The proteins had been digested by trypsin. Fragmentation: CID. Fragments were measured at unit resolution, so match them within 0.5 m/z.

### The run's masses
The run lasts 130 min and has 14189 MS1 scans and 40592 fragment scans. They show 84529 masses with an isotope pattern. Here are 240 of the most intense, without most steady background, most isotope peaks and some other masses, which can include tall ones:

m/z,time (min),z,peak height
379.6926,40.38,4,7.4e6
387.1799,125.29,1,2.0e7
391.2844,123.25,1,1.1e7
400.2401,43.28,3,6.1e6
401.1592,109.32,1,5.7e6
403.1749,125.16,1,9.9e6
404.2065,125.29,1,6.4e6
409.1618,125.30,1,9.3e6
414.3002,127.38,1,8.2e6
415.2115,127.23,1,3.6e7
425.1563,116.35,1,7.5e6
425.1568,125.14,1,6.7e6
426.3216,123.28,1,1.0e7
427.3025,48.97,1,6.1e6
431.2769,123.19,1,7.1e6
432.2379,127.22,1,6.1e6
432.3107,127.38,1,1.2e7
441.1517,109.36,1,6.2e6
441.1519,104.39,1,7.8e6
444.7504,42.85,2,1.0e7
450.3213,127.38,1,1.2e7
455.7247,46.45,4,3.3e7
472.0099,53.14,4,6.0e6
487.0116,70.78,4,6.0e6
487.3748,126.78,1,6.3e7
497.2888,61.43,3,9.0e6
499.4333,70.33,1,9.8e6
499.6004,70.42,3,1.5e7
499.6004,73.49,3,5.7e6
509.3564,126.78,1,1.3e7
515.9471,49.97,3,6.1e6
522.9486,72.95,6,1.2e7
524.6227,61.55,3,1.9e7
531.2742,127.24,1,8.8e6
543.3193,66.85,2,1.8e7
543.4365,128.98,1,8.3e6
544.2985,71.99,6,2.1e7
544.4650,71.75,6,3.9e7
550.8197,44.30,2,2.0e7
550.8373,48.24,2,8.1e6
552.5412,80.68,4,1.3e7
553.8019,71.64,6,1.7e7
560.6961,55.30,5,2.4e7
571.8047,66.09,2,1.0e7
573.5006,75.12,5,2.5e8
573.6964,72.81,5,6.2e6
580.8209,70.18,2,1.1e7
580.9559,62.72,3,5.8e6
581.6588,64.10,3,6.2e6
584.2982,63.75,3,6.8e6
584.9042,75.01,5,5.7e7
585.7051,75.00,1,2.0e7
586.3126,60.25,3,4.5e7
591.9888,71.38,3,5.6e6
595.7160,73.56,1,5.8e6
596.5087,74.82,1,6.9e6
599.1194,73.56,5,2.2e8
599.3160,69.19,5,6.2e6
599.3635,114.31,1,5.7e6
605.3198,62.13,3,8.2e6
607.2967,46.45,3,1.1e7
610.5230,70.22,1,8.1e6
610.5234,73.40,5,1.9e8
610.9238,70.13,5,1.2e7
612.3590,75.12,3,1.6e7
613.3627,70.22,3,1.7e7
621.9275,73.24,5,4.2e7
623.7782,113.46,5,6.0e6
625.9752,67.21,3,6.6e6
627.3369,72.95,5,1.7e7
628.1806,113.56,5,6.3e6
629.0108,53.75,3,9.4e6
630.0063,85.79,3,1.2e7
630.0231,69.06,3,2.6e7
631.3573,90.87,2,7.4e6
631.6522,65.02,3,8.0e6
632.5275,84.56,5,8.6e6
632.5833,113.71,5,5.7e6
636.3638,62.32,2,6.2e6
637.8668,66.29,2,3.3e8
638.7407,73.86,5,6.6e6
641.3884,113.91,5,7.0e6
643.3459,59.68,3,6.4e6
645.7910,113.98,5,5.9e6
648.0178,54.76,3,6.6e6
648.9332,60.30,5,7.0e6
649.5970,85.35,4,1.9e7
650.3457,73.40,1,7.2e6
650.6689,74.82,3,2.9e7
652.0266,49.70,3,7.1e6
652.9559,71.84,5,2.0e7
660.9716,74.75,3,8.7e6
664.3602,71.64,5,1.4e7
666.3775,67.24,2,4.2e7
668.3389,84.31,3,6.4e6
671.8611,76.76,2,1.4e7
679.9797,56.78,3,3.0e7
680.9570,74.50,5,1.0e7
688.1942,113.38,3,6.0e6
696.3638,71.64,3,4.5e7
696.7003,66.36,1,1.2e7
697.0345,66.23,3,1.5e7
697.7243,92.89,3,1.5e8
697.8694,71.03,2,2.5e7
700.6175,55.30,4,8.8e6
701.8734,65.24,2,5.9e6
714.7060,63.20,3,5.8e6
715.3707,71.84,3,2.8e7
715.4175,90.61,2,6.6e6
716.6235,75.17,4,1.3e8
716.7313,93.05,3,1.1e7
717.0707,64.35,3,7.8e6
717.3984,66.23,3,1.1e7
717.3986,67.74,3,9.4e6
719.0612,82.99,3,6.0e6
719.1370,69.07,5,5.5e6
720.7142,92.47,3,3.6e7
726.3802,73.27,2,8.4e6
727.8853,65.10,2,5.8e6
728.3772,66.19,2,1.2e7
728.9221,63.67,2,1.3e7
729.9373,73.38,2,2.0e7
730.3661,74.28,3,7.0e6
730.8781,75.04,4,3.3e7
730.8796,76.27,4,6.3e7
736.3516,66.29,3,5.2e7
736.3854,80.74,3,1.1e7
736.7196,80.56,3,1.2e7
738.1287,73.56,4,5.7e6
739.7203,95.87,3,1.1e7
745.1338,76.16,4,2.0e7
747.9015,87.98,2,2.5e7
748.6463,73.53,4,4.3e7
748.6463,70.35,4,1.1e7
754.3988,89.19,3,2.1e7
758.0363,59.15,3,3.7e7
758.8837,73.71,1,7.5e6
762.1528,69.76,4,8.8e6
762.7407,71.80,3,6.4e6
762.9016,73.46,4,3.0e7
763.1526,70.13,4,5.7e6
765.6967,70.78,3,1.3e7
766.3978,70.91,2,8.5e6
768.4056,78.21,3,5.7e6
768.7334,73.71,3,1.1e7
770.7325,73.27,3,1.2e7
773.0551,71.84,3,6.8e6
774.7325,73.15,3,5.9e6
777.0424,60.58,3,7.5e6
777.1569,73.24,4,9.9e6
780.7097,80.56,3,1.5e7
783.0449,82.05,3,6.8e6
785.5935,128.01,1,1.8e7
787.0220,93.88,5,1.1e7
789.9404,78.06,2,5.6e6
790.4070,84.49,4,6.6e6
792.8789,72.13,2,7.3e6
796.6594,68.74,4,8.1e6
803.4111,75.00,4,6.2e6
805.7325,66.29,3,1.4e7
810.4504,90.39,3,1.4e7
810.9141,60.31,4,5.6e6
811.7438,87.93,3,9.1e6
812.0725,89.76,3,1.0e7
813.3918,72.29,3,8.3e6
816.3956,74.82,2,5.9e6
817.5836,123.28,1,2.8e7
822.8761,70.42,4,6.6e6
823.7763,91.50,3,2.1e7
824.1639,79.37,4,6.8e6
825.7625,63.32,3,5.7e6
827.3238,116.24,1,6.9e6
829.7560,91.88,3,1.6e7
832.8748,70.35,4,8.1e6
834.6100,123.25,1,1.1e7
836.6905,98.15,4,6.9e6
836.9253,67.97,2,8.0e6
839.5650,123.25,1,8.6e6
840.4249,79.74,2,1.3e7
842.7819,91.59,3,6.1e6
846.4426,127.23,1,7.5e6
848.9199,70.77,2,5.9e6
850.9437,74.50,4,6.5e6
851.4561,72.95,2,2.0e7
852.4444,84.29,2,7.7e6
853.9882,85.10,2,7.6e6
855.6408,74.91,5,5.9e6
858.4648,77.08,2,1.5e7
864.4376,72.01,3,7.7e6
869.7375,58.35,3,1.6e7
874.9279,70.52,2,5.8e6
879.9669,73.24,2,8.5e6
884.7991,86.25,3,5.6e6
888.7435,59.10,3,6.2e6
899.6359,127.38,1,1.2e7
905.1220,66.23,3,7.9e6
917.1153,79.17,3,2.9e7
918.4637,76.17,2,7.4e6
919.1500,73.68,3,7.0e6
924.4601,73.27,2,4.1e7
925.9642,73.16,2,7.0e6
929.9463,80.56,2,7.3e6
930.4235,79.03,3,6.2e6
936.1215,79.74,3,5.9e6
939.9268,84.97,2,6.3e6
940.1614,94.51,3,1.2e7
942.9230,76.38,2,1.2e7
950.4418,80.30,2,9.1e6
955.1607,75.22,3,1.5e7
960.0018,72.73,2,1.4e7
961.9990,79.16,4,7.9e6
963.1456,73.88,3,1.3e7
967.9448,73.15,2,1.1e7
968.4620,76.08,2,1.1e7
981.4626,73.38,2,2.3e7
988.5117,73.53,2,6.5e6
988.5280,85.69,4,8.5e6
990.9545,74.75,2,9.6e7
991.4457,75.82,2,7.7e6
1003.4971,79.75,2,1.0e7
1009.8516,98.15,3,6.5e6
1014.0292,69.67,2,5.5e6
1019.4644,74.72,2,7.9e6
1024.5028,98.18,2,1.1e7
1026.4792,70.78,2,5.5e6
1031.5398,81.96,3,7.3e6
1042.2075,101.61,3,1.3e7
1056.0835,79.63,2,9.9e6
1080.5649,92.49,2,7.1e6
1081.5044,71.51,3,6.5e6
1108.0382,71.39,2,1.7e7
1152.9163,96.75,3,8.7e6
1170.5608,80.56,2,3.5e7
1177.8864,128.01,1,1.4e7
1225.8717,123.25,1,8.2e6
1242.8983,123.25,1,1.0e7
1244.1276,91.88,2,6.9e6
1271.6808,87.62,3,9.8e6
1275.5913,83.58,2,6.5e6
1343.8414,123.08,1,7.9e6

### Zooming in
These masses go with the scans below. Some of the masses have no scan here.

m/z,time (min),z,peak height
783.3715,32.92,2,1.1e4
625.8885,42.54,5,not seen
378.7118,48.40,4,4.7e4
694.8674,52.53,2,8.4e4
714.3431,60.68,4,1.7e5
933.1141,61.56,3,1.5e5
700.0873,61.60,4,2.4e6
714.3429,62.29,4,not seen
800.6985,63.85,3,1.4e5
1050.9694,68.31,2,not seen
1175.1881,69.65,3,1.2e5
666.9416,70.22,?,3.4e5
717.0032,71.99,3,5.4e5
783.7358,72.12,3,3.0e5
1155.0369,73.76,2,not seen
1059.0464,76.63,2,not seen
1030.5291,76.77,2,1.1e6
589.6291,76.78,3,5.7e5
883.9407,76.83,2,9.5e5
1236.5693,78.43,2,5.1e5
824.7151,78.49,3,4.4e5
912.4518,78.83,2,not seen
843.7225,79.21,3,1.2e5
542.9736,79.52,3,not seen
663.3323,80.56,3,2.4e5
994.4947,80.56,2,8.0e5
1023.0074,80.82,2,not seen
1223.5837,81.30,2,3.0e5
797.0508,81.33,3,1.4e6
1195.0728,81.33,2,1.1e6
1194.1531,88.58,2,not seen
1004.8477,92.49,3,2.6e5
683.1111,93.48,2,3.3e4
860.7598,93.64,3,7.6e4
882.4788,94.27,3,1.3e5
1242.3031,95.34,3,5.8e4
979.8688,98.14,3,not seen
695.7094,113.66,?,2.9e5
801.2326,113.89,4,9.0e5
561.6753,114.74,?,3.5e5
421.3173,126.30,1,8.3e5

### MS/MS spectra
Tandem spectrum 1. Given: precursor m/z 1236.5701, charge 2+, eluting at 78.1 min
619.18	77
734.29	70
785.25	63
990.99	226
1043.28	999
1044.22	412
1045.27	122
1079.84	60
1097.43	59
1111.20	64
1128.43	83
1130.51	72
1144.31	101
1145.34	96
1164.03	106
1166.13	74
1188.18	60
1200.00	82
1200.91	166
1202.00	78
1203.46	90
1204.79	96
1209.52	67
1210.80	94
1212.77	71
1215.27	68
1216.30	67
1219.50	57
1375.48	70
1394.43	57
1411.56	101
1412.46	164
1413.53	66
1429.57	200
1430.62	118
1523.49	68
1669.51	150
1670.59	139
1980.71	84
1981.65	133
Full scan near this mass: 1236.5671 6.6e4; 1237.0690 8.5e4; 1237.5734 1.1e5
Fragment assignments:
| m/z | ion |
|---|---|
| 1043.28 | y9 |
| 1044.22 | y9 iso1 |
| 990.99 | y17(2+) |
| 1429.57 | b12 |
| 1412.46 | b12-NH3 |
| 1669.51 | y14 |
| 1670.59 | y14 iso1 |
| 1430.62 | b12 iso1 |
| 1411.56 | b12-H2O |
| 1144.31 | y10 |
| 1980.71 | y17 |
| 619.18 | y5 |
| 1375.48 | y12 |
| 734.29 | y6 |
| 1215.27 | y11 |
| 1413.53 | b12-NH3 iso1 |
| 785.25 | b7-H2O |
| 1097.43 | b9 |
Hits:
1. YNLTPTIFFC[Carbamidomethyl]ATPPDDGNLC[Carbamidomethyl]R (confidence 90%)

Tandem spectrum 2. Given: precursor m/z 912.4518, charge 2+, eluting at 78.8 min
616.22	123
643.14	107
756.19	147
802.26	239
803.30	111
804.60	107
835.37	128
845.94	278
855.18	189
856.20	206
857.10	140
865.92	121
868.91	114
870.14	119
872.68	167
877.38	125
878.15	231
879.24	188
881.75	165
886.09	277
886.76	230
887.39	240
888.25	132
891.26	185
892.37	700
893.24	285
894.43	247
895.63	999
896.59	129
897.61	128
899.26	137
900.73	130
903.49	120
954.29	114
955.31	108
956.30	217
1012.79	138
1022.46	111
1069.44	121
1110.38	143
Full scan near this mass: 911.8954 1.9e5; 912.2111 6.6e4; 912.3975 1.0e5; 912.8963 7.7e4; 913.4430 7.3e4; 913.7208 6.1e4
Fragment assignments:
| m/z | ion |
|---|---|
| 892.37 | b7-NH3 |
| 893.24 | b7-NH3 iso1 |
| 802.26 | y7 |
| 616.22 | y5 |
| 903.49 | precursor-H2O(2+) |
| 1022.46 | b8 |
| 803.30 | y7 iso1 |
Hits:
1. [Carbamidomethyl]-NFSTC[Carbamidomethyl]LELGESLLQR (confidence 25%)
2. anything else (confidence 75%)

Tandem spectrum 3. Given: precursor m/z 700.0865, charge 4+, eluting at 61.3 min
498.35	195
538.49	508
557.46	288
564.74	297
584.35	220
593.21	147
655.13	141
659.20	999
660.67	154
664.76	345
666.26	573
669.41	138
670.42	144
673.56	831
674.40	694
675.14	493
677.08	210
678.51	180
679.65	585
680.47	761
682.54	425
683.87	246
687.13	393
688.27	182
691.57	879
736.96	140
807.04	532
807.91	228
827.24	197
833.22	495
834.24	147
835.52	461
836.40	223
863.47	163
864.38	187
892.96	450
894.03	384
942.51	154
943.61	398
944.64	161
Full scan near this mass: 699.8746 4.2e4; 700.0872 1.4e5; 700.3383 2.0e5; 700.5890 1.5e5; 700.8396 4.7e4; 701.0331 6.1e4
Fragment assignments:
| m/z | ion |
|---|---|
| 673.56 | y12(2+) |
| 807.04 | y15(2+) |
| 538.49 | y15(3+) |
| 833.22 | y23(3+) |
| 835.52 | y16(2+) |
| 892.96 | y17(2+) |
| 943.61 | y18(2+) |
| 564.74 | b9(2+) |
| 557.46 | y16(3+) |
| 593.21 | b10(2+) |
| 670.42 | b12(2+) |
| 669.41 | b5 |
Hits:
1. NWRDPDQTDGPGLGYLSSHIANVER (confidence 90%)

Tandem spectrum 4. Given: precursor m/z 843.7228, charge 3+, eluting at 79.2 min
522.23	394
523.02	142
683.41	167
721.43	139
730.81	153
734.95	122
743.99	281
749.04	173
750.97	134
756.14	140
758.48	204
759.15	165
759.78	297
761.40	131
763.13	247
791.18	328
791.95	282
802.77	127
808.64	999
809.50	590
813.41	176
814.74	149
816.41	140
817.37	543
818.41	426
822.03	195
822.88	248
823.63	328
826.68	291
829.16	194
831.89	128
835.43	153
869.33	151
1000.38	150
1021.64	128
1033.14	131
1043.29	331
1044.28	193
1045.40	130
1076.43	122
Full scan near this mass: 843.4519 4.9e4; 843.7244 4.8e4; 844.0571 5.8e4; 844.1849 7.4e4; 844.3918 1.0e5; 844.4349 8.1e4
Fragment assignments:
| m/z | ion |
|---|---|
| 522.23 | y9(2+) |
| 1043.29 | y9 |
| 743.99 | b12(2+) |
| 1044.28 | y9 iso1 |
| 835.43 | y14(2+) |
Hits:
1. [Carbamidomethyl]-YNLTPTIFFC[Carbamidomethyl]ATPPDDGNLC[Carbamidomethyl]R (confidence 30%)
2. anything else (confidence 70%)

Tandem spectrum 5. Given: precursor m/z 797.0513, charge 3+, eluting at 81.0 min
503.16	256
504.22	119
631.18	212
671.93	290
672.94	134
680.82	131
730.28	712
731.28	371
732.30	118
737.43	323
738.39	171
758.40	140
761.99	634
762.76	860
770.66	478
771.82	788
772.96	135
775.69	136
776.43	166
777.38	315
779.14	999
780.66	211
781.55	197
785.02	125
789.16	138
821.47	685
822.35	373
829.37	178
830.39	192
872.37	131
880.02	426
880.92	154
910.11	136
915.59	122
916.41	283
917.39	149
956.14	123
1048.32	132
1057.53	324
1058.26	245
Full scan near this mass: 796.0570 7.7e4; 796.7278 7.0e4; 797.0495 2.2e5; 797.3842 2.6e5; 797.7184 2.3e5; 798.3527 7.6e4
Fragment assignments:
| m/z | ion |
|---|---|
| 771.82 | b15-H2O(2+) |
| 730.28 | y6 |
| 821.47 | b16-H2O(2+) |
| 880.02 | b17(2+) |
| 731.28 | y6 iso1 |
| 1057.53 | b20(2+) |
| 737.43 | b14(2+) |
| 916.41 | y8 |
| 503.16 | y4 |
| 631.18 | y5 |
| 780.66 | b15(2+) |
| 830.39 | b16(2+) |
| 829.37 | y7 |
| 917.39 | y8 iso1 |
| 680.82 | b13(2+) |
| 915.59 | y17(2+) |
Hits:
1. AQEAC[Carbamidomethyl]GPLEMDSALSVVQNLEK (confidence 90%)

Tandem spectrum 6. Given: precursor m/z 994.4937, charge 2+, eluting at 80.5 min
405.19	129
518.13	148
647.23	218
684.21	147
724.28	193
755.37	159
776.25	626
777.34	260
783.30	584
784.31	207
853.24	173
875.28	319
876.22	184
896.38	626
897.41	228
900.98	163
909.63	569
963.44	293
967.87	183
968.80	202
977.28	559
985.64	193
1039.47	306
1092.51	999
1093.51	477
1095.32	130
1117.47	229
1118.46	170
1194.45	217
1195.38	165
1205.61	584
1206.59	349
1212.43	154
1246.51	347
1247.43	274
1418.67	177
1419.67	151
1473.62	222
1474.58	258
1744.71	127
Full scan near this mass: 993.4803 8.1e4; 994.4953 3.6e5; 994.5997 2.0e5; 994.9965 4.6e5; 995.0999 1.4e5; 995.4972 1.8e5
Fragment assignments:
| m/z | ion |
|---|---|
| 776.25 | y7 |
| 909.63 | y18(2+) |
| 1246.51 | y11 |
| 875.28 | y8 |
| 1247.43 | y11 iso1 |
| 777.34 | y7 iso1 |
| 1117.47 | y10 |
| 1473.62 | y14 |
| 647.23 | y6 |
| 1194.45 | b13-H2O |
| 985.64 | precursor-H2O(2+) |
| 724.28 | b9-H2O |
| 876.22 | y8 iso1 |
| 853.24 | b10-H2O |
| 1118.46 | y10 iso1 |
| 1195.38 | b13-H2O iso1 |
| 1212.43 | b13 |
| 518.13 | y5 |
| 405.19 | y4 |
Hits:
1. VAGTGEGGLEELVEELNSGK (confidence 90%)

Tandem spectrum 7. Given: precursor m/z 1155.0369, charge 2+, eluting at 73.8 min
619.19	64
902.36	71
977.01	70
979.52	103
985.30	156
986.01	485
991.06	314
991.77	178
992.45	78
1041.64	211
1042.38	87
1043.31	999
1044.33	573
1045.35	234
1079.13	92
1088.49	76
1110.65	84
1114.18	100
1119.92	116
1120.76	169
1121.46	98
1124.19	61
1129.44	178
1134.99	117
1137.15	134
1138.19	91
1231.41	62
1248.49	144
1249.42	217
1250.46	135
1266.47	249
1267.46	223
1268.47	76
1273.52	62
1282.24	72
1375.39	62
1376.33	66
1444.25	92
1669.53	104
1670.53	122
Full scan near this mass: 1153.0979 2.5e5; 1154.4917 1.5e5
Relative to scan 1, this peptide measures about 163.07 Da lighter. Shared peaks include scan 1's y5, y9, y12, y14 and y17(2+). Moved by the same mass: scan 1's b12 to 1266.47 (b11 here).
Fragment assignments:
| m/z | ion |
|---|---|
| 1043.31 | y9 |
| 1044.33 | y9 iso1 |
| 991.06 | y17(2+) |
| 1266.47 | b11 |
| 1267.46 | b11 iso1 |
| 1249.42 | b11-NH3 |
| 1041.64 | y18(2+) |
| 1248.49 | b11-H2O |
| 1250.46 | b11-NH3 iso1 |
| 1670.53 | y14 iso1 |
| 1669.53 | y14 |
| 1376.33 | y12 iso1 |
| 619.19 | y5 |
| 1375.39 | y12 |
Hits:
1. NLTPTIFFC[Carbamidomethyl]ATPPDDGNLC[Carbamidomethyl]R (confidence 90%)

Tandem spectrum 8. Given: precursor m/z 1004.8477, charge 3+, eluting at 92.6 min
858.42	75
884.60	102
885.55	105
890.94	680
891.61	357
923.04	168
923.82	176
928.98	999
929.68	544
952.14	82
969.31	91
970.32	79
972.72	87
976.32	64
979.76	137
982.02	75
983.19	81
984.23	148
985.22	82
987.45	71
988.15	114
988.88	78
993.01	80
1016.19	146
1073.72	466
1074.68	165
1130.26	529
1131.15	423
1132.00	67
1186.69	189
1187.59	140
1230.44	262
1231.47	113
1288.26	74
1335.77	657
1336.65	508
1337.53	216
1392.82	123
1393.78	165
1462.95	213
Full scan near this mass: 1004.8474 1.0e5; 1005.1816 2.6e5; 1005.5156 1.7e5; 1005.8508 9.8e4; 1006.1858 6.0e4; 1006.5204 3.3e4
Fragment assignments:
| m/z | ion |
|---|---|
| 928.98 | y25(3+) |
| 890.94 | y24(3+) |
| 1335.77 | y24(2+) |
| 1130.26 | y20(2+) |
| 1073.72 | y19(2+) |
| 1230.44 | y22(2+) |
| 1186.69 | y21(2+) |
| 1016.19 | y18(2+) |
| 1392.82 | y25(2+) |
| 952.14 | y17(2+) |
Hits:
1. VENPNSLLDQSTALLTLWVDREGENAK (confidence 90%)

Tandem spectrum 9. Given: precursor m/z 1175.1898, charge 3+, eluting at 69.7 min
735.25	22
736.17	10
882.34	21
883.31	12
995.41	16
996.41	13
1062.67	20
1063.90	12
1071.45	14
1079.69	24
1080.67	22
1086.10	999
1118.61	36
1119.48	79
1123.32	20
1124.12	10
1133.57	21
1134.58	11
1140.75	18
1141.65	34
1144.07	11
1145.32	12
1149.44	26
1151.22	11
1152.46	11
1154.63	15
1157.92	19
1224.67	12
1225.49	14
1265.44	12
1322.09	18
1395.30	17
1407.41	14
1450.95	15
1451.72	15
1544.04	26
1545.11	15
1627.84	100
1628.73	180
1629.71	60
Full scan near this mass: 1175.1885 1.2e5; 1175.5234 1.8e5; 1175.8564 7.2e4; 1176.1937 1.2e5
Fragment assignments:
| m/z | ion |
|---|---|
| 1627.84 | y29(2+) |
| 1119.48 | b22-H2O(2+) |
| 1118.61 | y30(3+) |
| 1149.44 | a12 |
| 735.25 | y6 |
| 882.34 | y7 |
| 883.31 | y7 iso1 |
| 736.17 | y6 iso1 |
Hits:
1. GLVPAGESSYDTGGENYKDADEC[Carbamidomethyl]LLFGEEIC[Carbamidomethyl]K (confidence 90%)

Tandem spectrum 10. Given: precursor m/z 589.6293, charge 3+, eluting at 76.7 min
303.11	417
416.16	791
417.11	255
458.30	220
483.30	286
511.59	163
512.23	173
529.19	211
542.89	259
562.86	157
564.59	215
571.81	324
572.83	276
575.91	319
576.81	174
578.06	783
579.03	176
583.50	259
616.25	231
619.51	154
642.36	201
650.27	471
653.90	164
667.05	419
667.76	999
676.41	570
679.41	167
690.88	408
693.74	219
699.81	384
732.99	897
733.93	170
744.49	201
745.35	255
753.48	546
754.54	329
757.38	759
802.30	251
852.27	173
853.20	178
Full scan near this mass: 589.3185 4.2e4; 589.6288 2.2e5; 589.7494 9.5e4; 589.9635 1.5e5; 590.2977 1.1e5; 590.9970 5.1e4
Fragment assignments:
| m/z | ion |
|---|---|
| 732.99 | b13(2+) |
| 416.16 | y3 |
| 676.41 | b12(2+) |
| 753.48 | y13(2+) |
| 303.11 | y2 |
| 483.30 | b8(2+) |
| 583.50 | precursor-H2O(3+) |
| 417.11 | y3 iso1 |
| 745.35 | y6 |
| 802.30 | y7 |
| 616.25 | y5 |
| 458.30 | y8(2+) |
| 529.19 | y4 |
| 744.49 | y13-H2O(2+) |
| 852.27 | b7 |
| 511.59 | b9(2+) |
Hits:
1. NFSTC[Carbamidomethyl]LELGESLLQR (confidence 99%)

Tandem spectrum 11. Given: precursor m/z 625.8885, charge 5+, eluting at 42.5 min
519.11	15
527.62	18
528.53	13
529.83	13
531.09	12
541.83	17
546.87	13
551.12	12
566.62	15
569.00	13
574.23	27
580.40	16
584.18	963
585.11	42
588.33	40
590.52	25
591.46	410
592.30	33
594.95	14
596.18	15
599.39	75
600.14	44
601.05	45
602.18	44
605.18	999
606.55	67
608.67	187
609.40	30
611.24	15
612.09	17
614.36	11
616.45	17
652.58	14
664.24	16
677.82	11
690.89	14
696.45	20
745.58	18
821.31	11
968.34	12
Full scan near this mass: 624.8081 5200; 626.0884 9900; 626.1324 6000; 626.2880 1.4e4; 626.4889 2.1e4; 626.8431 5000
Fragment assignments: nothing assigned
Hits: no confident match

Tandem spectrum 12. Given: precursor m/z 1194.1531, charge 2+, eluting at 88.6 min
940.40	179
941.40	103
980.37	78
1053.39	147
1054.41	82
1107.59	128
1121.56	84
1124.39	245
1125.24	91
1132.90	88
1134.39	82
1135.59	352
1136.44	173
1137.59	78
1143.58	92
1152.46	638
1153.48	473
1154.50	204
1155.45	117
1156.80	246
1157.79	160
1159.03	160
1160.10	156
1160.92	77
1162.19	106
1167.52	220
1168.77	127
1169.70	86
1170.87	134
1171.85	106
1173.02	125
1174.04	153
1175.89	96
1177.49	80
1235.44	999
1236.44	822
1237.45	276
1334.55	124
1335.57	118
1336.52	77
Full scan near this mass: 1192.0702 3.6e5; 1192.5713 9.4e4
Fragment assignments:
| m/z | ion |
|---|---|
| 1235.44 | y11 |
| 1236.44 | y11 iso1 |
| 1152.46 | b11 |
| 1153.48 | b11 iso1 |
| 940.40 | b9 |
| 1053.39 | b10 |
| 1334.55 | y12 |
| 1335.57 | y12 iso1 |
| 941.40 | b9 iso1 |
| 1054.41 | b10 iso1 |
| 980.37 | y8 |
Hits:
1. [Carbamidomethyl]-GTVLLADNVIVPGTPDFLAYVR (confidence 35%)
2. anything else (confidence 65%)

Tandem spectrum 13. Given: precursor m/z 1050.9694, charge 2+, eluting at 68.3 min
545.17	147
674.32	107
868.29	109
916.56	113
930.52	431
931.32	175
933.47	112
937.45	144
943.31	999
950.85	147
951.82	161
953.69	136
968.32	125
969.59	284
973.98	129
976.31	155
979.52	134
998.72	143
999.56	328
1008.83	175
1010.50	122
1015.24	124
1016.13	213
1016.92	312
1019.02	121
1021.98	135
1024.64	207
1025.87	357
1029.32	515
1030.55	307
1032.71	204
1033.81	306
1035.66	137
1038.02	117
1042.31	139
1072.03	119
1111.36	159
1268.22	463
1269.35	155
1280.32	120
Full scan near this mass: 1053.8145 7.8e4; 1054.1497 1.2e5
Fragment assignments:
| m/z | ion |
|---|---|
| 930.52 | y17(2+) |
| 545.17 | y5 |
| 1042.31 | precursor-H2O(2+) |
| 968.32 | y8 |
| 674.32 | y6 |
Hits:
1. [Carbamidomethyl]-LATGSDDNC[Carbamidomethyl]AAFFEGPPFK (confidence 40%)
2. anything else (confidence 60%)

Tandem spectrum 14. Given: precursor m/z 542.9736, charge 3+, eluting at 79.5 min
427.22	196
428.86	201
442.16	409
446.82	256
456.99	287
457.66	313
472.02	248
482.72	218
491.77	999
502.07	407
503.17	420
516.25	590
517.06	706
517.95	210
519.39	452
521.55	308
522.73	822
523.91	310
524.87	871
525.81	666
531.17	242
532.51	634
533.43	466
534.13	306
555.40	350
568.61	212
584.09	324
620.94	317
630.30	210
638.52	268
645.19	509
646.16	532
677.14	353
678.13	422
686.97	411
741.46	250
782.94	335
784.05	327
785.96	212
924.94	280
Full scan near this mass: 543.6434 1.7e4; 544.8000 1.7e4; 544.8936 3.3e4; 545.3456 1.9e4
Fragment assignments:
| m/z | ion |
|---|---|
| 491.77 | b9(2+) |
| 517.06 | y4 |
| 645.19 | y5 |
| 442.16 | b8(2+) |
| 677.14 | b12(2+) |
| 584.09 | b5 |
| 457.66 | y8(2+) |
| 482.72 | b9-H2O(2+) |
| 517.95 | y4 iso1 |
Hits:
1. [Carbamidomethyl]-ATQLLEGLVQELQK (confidence 30%)
2. anything else (confidence 70%)

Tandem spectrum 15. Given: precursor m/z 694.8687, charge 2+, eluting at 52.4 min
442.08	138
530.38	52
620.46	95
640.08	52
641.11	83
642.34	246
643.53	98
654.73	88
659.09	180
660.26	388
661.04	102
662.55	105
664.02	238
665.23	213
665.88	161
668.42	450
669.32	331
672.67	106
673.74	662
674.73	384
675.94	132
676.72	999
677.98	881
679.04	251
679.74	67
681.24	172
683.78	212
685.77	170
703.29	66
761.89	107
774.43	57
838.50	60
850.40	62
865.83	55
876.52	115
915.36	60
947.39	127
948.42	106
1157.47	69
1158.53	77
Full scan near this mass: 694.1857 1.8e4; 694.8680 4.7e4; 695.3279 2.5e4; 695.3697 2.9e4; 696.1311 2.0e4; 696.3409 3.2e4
Fragment assignments:
| m/z | ion |
|---|---|
| 660.26 | y5 |
| 642.34 | y5-H2O |
| 685.77 | precursor-H2O(2+) |
| 442.08 | b3 |
| 947.39 | y8 |
| 643.53 | y5-H2O iso1 |
| 1158.53 | y10-NH3 |
| 915.36 | b7 |
Hits:
1. [Carbamidomethyl]-RLDSVTWLEGR (confidence 20%)
2. RLD[Carbamidomethyl]SVTWLEGR (confidence 10%)
3. anything else (confidence 70%)
Too few site-determining ions to place the modification firmly.

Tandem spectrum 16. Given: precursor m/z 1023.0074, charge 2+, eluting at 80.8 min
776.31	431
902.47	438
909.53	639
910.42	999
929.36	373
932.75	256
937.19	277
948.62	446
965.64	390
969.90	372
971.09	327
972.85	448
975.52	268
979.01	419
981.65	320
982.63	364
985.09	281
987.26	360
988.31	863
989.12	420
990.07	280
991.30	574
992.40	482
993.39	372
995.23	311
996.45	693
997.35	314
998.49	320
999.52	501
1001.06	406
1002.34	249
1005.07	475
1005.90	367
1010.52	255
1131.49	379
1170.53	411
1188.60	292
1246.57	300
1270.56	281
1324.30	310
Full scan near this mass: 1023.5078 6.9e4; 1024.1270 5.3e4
Fragment assignments:
| m/z | ion |
|---|---|
| 988.31 | y9 |
| 909.53 | y18(2+) |
| 776.31 | y7 |
| 989.12 | y9 iso1 |
| 1170.53 | b12 |
| 1246.57 | y11 |
Hits:
1. [Carbamidomethyl]-VAGTGEGGLEELVEELNSGK (confidence 40%)
2. anything else (confidence 60%)

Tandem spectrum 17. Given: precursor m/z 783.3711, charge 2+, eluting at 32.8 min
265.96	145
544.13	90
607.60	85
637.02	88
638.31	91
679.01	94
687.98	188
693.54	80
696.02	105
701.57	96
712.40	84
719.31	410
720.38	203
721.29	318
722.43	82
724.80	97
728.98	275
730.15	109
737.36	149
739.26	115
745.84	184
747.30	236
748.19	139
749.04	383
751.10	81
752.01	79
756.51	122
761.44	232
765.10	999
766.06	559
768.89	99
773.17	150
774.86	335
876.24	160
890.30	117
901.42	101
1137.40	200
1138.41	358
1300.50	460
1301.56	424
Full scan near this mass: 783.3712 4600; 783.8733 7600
Fragment assignments:
| m/z | ion |
|---|---|
| 1300.50 | y12 |
| 1301.56 | y12 iso1 |
| 719.31 | y13(2+) |
| 1137.40 | y11 |
| 876.24 | y8 |
| 773.17 | b7-H2O |
| 265.96 | b2 |
| 890.30 | b8 |
Hits:
1. [Carbamidomethyl]-AHYGGFTVQNEASK (confidence 20%)
2. AH[Carbamidomethyl]YGGFTVQNEASK (confidence 15%)
3. anything else (confidence 65%)
Too few site-determining ions to place the modification firmly.

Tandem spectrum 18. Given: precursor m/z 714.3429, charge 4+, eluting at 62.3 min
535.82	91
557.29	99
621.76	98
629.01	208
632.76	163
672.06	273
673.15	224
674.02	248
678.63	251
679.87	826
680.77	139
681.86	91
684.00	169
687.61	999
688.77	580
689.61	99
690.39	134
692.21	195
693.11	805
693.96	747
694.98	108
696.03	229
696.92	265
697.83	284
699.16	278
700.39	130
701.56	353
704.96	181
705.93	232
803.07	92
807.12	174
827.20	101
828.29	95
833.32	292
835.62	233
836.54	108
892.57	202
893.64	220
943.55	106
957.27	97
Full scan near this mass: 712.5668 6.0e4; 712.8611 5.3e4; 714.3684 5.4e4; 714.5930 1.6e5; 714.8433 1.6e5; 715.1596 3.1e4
Fragment assignments:
| m/z | ion |
|---|---|
| 701.56 | y6 |
| 835.62 | y16(2+) |
| 807.12 | y15(2+) |
| 943.55 | y18(2+) |
| 621.76 | b10(2+) |
| 535.82 | b8(2+) |
Hits:
1. [Carbamidomethyl]-NWRDPDQTDGPGLGYLSSHIANVER (confidence 30%)
2. anything else (confidence 70%)

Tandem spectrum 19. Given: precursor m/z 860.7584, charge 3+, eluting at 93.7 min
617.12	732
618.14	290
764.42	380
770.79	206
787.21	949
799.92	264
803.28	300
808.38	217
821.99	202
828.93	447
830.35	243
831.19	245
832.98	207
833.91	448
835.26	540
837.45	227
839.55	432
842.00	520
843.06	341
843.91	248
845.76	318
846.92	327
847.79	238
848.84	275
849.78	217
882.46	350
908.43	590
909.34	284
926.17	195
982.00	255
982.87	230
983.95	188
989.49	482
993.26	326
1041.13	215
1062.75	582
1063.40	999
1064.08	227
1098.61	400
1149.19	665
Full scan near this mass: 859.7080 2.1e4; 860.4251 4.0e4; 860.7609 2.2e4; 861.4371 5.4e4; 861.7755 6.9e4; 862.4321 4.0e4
Fragment assignments:
| m/z | ion |
|---|---|
| 617.12 | y6 |
| 908.43 | b17(2+) |
| 835.26 | y8 |
| 764.42 | y7 |
| 618.14 | y6 iso1 |
| 982.00 | b18(2+) |
| 808.38 | b15(2+) |
| 770.79 | y14(2+) |
Hits:
1. AAQTELGQQILADFEEAFPSQGTK selected as M+1 (confidence 40%)
2. anything else (confidence 60%)

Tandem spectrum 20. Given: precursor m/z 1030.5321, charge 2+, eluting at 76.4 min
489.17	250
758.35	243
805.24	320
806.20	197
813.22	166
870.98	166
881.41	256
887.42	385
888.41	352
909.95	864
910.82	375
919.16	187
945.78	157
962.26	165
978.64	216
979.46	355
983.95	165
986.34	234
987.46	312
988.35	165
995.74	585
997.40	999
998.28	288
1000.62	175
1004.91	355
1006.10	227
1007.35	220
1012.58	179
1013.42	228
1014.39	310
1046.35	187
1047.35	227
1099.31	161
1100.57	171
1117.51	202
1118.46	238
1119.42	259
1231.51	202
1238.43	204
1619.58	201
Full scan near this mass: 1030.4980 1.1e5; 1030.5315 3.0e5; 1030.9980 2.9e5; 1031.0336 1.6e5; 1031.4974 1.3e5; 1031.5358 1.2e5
Fragment assignments:
| m/z | ion |
|---|---|
| 887.42 | y8 |
| 489.17 | y4 |
| 758.35 | y7 |
| 986.34 | y9 |
| 1046.35 | a10 |
| 945.78 | y17(2+) |
Hits:
1. LGGTIDDC[Carbamidomethyl]ELVEGLVLTQK (confidence 90%)

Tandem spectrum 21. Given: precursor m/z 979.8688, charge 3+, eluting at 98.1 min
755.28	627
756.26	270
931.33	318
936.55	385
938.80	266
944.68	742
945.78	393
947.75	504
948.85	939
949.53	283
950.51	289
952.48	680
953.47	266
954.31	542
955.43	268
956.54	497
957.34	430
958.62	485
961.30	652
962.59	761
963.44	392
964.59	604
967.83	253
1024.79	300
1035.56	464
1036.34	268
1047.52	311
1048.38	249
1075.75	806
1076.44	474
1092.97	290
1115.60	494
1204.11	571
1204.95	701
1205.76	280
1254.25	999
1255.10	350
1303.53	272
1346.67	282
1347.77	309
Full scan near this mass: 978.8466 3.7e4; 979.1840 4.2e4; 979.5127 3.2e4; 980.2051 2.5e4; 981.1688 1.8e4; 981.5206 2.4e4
Fragment assignments: nothing assigned
Hits: no reliable match

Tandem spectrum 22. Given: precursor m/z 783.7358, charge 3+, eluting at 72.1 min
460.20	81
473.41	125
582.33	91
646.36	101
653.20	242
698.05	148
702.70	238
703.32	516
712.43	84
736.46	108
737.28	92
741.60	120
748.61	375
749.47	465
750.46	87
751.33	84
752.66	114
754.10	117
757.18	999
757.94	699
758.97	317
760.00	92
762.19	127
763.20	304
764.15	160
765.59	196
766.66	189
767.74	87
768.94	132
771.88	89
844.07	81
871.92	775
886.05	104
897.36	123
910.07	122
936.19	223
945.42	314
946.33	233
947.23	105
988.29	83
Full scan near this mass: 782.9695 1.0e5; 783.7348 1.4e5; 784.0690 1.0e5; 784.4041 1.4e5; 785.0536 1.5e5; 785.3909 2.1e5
Fragment assignments:
| m/z | ion |
|---|---|
| 703.32 | b14(2+) |
| 945.42 | y8 |
| 946.33 | y8 iso1 |
| 936.19 | y17(2+) |
| 473.41 | y8(2+) |
| 646.36 | b13(2+) |
| 582.33 | b12(2+) |
| 460.20 | y4 |
Hits:
1. [Carbamidomethyl]-HGGAVGIDGQDVQLPFLQGDLR (confidence 35%)
2. anything else (confidence 65%)

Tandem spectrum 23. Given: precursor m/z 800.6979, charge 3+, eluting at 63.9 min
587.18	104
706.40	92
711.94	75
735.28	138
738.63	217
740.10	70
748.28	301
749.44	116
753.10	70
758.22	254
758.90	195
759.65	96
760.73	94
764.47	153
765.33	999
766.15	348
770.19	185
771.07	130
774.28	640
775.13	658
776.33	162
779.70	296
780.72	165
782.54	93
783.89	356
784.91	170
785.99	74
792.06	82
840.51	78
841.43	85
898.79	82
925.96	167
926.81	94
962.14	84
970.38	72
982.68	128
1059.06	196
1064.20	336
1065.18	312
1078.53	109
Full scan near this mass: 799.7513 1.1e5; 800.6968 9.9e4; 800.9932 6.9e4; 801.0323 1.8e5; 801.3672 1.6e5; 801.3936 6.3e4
Fragment assignments:
| m/z | ion |
|---|---|
| 1064.20 | y17(2+) |
| 925.96 | y15(2+) |
| 982.68 | y16(2+) |
| 587.18 | y5 |
| 841.43 | b13-H2O(2+) |
Hits:
1. SWYIEDNINKFC[Carbamidomethyl]ENPDEVK (confidence 60%)
2. SWYLEDNINKFC[Carbamidomethyl]ENPDEVK (confidence 30%)
Mass alone cannot separate the I and L versions.

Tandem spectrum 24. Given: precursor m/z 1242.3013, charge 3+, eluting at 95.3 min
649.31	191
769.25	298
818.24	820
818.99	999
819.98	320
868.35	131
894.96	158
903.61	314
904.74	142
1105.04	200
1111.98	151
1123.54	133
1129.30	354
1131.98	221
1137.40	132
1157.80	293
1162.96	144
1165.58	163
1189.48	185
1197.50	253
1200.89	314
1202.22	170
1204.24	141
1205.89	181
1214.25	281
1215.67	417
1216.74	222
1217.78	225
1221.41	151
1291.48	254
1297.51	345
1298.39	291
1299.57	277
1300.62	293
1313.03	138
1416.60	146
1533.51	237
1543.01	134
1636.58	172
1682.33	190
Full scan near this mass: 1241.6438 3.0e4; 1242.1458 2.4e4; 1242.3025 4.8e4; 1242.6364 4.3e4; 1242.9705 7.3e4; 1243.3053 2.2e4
Fragment assignments:
| m/z | ion |
|---|---|
| 818.24 | y18(2+) |
| 1129.30 | y12 or b22(2+) |
| 1297.51 | y14 |
| 903.61 | y20(2+) |
| 769.25 | y8 |
| 1157.80 | b23(2+) |
| 1298.39 | y14 iso1 |
| 1214.25 | b24(2+) |
| 649.31 | y14(2+) |
| 1202.22 | y26-H2O(2+) |
| 1416.60 | b13 |
| 868.35 | y9 |
Hits:
1. SQNLDPFADLSDLSSSLQGLPAGLPAGGFVGAPAPTQK selected as M+1 (confidence 60%)
2. anything else (confidence 40%)

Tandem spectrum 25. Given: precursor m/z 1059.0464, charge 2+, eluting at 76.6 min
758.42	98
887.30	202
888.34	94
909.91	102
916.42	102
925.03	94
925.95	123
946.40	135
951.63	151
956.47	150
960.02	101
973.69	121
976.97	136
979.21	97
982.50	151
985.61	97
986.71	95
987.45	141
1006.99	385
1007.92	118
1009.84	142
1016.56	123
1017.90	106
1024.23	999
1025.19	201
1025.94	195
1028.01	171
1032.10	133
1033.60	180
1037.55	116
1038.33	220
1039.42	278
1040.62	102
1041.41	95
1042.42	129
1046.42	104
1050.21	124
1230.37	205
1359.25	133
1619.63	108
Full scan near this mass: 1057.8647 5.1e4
Fragment assignments:
| m/z | ion |
|---|---|
| 1230.37 | b11 |
| 887.30 | y8 |
| 1359.25 | b12 |
| 1050.21 | precursor-H2O(2+) |
| 758.42 | y7 |
| 888.34 | y8 iso1 |
Hits:
1. [Carbamidomethyl]-LGGTIDDC[Carbamidomethyl]ELVEGLVLTQK (confidence 30%)
2. anything else (confidence 70%)

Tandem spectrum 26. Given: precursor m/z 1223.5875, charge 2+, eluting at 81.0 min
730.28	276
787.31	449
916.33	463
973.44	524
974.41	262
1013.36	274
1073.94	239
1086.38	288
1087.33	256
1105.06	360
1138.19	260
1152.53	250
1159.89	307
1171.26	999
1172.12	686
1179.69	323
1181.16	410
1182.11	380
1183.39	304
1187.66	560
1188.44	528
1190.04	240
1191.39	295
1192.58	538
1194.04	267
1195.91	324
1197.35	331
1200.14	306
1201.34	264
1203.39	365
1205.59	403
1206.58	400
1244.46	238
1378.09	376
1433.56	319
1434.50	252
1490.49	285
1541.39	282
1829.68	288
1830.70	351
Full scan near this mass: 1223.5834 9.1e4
Fragment assignments:
| m/z | ion |
|---|---|
| 1187.66 | y11 |
| 916.33 | y8 |
| 1830.70 | y17 iso1 |
| 1433.56 | y13 |
| 1159.89 | y21(2+) |
| 1086.38 | y20-H2O(2+) |
| 1829.68 | y17 |
| 730.28 | y6 |
| 1013.36 | b9 |
| 1434.50 | y13 iso1 |
Hits:
1. [Carbamidomethyl]-AQEAC[Carbamidomethyl]GPLEMDSALSVVQNLEK (confidence 30%)
2. anything else (confidence 70%)

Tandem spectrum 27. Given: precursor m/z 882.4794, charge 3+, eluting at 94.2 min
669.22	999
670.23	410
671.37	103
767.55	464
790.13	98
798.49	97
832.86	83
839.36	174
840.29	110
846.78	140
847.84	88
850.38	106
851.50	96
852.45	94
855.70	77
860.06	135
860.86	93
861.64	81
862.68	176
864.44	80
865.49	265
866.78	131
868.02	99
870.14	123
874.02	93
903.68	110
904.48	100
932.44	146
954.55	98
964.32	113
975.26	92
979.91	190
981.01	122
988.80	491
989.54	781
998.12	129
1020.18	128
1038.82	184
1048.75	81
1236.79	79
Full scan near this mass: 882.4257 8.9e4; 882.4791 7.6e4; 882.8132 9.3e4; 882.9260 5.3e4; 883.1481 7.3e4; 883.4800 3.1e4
Fragment assignments:
| m/z | ion |
|---|---|
| 669.22 | y6 |
| 988.80 | b18(2+) |
| 670.23 | y6 iso1 |
| 839.36 | y8 |
| 932.44 | b17(2+) |
| 846.78 | b15(2+) |
| 840.29 | y8 iso1 |
| 954.55 | y9 |
| 790.13 | b14(2+) |
Hits:
1. ELKN[Deamidated]GSLFEADFILLDGIPANVIR (confidence 45%)
2. anything else (confidence 55%)

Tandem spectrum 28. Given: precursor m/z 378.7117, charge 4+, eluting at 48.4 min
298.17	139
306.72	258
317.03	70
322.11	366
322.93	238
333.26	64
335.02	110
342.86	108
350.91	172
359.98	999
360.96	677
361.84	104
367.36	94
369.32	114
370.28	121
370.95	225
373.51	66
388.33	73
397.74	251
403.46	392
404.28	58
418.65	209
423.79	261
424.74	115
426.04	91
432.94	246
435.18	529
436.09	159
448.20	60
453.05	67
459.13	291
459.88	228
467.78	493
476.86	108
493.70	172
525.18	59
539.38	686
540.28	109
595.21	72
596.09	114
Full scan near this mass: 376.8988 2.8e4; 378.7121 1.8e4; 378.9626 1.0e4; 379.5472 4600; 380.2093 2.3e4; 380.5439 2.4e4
Fragment assignments:
| m/z | ion |
|---|---|
| 359.98 | b9(3+) |
| 539.38 | b9(2+) |
| 435.18 | y3 |
| 322.11 | y2 |
| 459.13 | b8(2+) |
| 423.79 | b7(2+) |
| 436.09 | y3 iso1 |
| 370.28 | b3 |
| 596.09 | b10(2+) |
| 595.21 | y4 |
Hits:
1. RGRYLTVAC[Carbamidomethyl]IFR (confidence 95%)

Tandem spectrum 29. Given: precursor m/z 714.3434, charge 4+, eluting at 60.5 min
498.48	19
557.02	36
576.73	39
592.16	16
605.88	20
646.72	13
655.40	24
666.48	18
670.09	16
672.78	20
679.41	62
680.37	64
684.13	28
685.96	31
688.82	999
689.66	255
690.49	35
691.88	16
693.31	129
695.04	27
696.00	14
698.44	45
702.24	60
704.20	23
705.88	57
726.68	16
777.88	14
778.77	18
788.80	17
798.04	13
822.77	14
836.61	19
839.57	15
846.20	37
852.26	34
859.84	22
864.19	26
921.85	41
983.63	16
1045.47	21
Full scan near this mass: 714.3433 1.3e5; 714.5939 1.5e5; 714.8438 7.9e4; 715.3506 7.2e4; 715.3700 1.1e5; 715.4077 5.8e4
Fragment assignments:
| m/z | ion |
|---|---|
| 693.31 | y12-NH3(2+) or y12-H2O(2+) |
| 864.19 | y16(2+) |
Hits:
1. NWRDPDQTDGPGLGYLSSH[Carbamidomethyl]IANVER (confidence 20%)
2. [Carbamidomethyl]-NWRDPDQTDGPGLGYLSSHIANVER (confidence 5%)
3. NWRDPDQTDGPGLGYLSSHIANVE[Carbamidomethyl]R (confidence 5%)
4. anything else (confidence 70%)
Too few site-determining ions to place the modification firmly.

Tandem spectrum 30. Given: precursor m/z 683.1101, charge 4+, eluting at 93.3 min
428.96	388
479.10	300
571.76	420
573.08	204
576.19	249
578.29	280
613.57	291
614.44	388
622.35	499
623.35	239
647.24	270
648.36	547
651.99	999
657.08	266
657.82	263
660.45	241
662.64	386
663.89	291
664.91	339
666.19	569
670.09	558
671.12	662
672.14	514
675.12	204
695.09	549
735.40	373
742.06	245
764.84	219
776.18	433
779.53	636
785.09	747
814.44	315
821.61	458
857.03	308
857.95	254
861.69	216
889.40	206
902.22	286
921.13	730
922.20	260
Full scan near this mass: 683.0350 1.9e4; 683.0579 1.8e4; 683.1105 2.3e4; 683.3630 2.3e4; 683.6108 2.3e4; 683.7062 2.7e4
Fragment assignments:
| m/z | ion |
|---|---|
| 921.13 | b16(2+) |
| 821.61 | b14(2+) |
| 857.03 | b15(2+) |
| 647.24 | y7 |
| 576.19 | y6 |
| 764.84 | b13(2+) |
| 889.40 | y9 |
Hits:
1. [Carbamidomethyl]-KSLEGDLEDLKDQIAQLEASLSAAK (confidence 45%)
2. KSLEGDLEDLKD[Carbamidomethyl]QIAQLEASLSAAK (confidence 5%)
3. anything else (confidence 50%)
Too few site-determining ions to place the modification firmly.

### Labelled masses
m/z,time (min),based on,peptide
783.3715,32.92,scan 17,[Carbamidomethyl]-AHYGGFTVQNEASK (only a guess)
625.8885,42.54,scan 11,no label
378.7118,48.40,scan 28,RGRYLTVAC[Carbamidomethyl]IFR
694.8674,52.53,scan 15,[Carbamidomethyl]-RLDSVTWLEGR (only a guess)
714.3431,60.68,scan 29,NWRDPDQTDGPGLGYLSSH[Carbamidomethyl]IANVER (only a guess)
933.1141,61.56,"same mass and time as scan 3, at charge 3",NWRDPDQTDGPGLGYLSSHIANVER
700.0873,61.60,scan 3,NWRDPDQTDGPGLGYLSSHIANVER
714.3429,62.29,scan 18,[Carbamidomethyl]-NWRDPDQTDGPGLGYLSSHIANVER (only a guess)
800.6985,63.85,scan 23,SWYIEDNINKFC[Carbamidomethyl]ENPDEVK (I or L uncertain)
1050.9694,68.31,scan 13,[Carbamidomethyl]-LATGSDDNC[Carbamidomethyl]AAFFEGPPFK (only a guess)
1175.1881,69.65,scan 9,GLVPAGESSYDTGGENYKDADEC[Carbamidomethyl]LLFGEEIC[Carbamidomethyl]K
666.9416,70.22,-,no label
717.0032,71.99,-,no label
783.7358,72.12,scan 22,[Carbamidomethyl]-HGGAVGIDGQDVQLPFLQGDLR (only a guess)
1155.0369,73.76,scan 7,NLTPTIFFC[Carbamidomethyl]ATPPDDGNLC[Carbamidomethyl]R
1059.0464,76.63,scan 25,[Carbamidomethyl]-LGGTIDDC[Carbamidomethyl]ELVEGLVLTQK (only a guess)
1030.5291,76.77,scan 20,LGGTIDDC[Carbamidomethyl]ELVEGLVLTQK
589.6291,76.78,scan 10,NFSTC[Carbamidomethyl]LELGESLLQR
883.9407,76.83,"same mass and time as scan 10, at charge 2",NFSTC[Carbamidomethyl]LELGESLLQR
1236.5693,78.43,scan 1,YNLTPTIFFC[Carbamidomethyl]ATPPDDGNLC[Carbamidomethyl]R
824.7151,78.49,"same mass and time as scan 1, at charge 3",YNLTPTIFFC[Carbamidomethyl]ATPPDDGNLC[Carbamidomethyl]R
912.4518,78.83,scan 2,[Carbamidomethyl]-NFSTC[Carbamidomethyl]LELGESLLQR (only a guess)
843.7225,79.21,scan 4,[Carbamidomethyl]-YNLTPTIFFC[Carbamidomethyl]ATPPDDGNLC[Carbamidomethyl]R (only a guess)
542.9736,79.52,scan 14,[Carbamidomethyl]-ATQLLEGLVQELQK (only a guess)
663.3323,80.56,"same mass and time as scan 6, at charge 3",VAGTGEGGLEELVEELNSGK
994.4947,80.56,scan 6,VAGTGEGGLEELVEELNSGK
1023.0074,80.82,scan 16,[Carbamidomethyl]-VAGTGEGGLEELVEELNSGK (only a guess)
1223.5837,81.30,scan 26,[Carbamidomethyl]-AQEAC[Carbamidomethyl]GPLEMDSALSVVQNLEK (only a guess)
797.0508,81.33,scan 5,AQEAC[Carbamidomethyl]GPLEMDSALSVVQNLEK
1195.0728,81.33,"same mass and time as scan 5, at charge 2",AQEAC[Carbamidomethyl]GPLEMDSALSVVQNLEK
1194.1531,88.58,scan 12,[Carbamidomethyl]-GTVLLADNVIVPGTPDFLAYVR (only a guess)
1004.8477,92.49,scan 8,VENPNSLLDQSTALLTLWVDREGENAK
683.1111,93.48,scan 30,[Carbamidomethyl]-KSLEGDLEDLKDQIAQLEASLSAAK (only a guess)
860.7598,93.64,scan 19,AAQTELGQQILADFEEAFPSQGTK selected as M+1 (only a guess)
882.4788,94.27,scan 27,ELKN[Deamidated]GSLFEADFILLDGIPANVIR (only a guess)
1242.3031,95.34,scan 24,SQNLDPFADLSDLSSSLQGLPAGLPAGGFVGAPAPTQK selected as M+1 (uncertain)
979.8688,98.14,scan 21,no label
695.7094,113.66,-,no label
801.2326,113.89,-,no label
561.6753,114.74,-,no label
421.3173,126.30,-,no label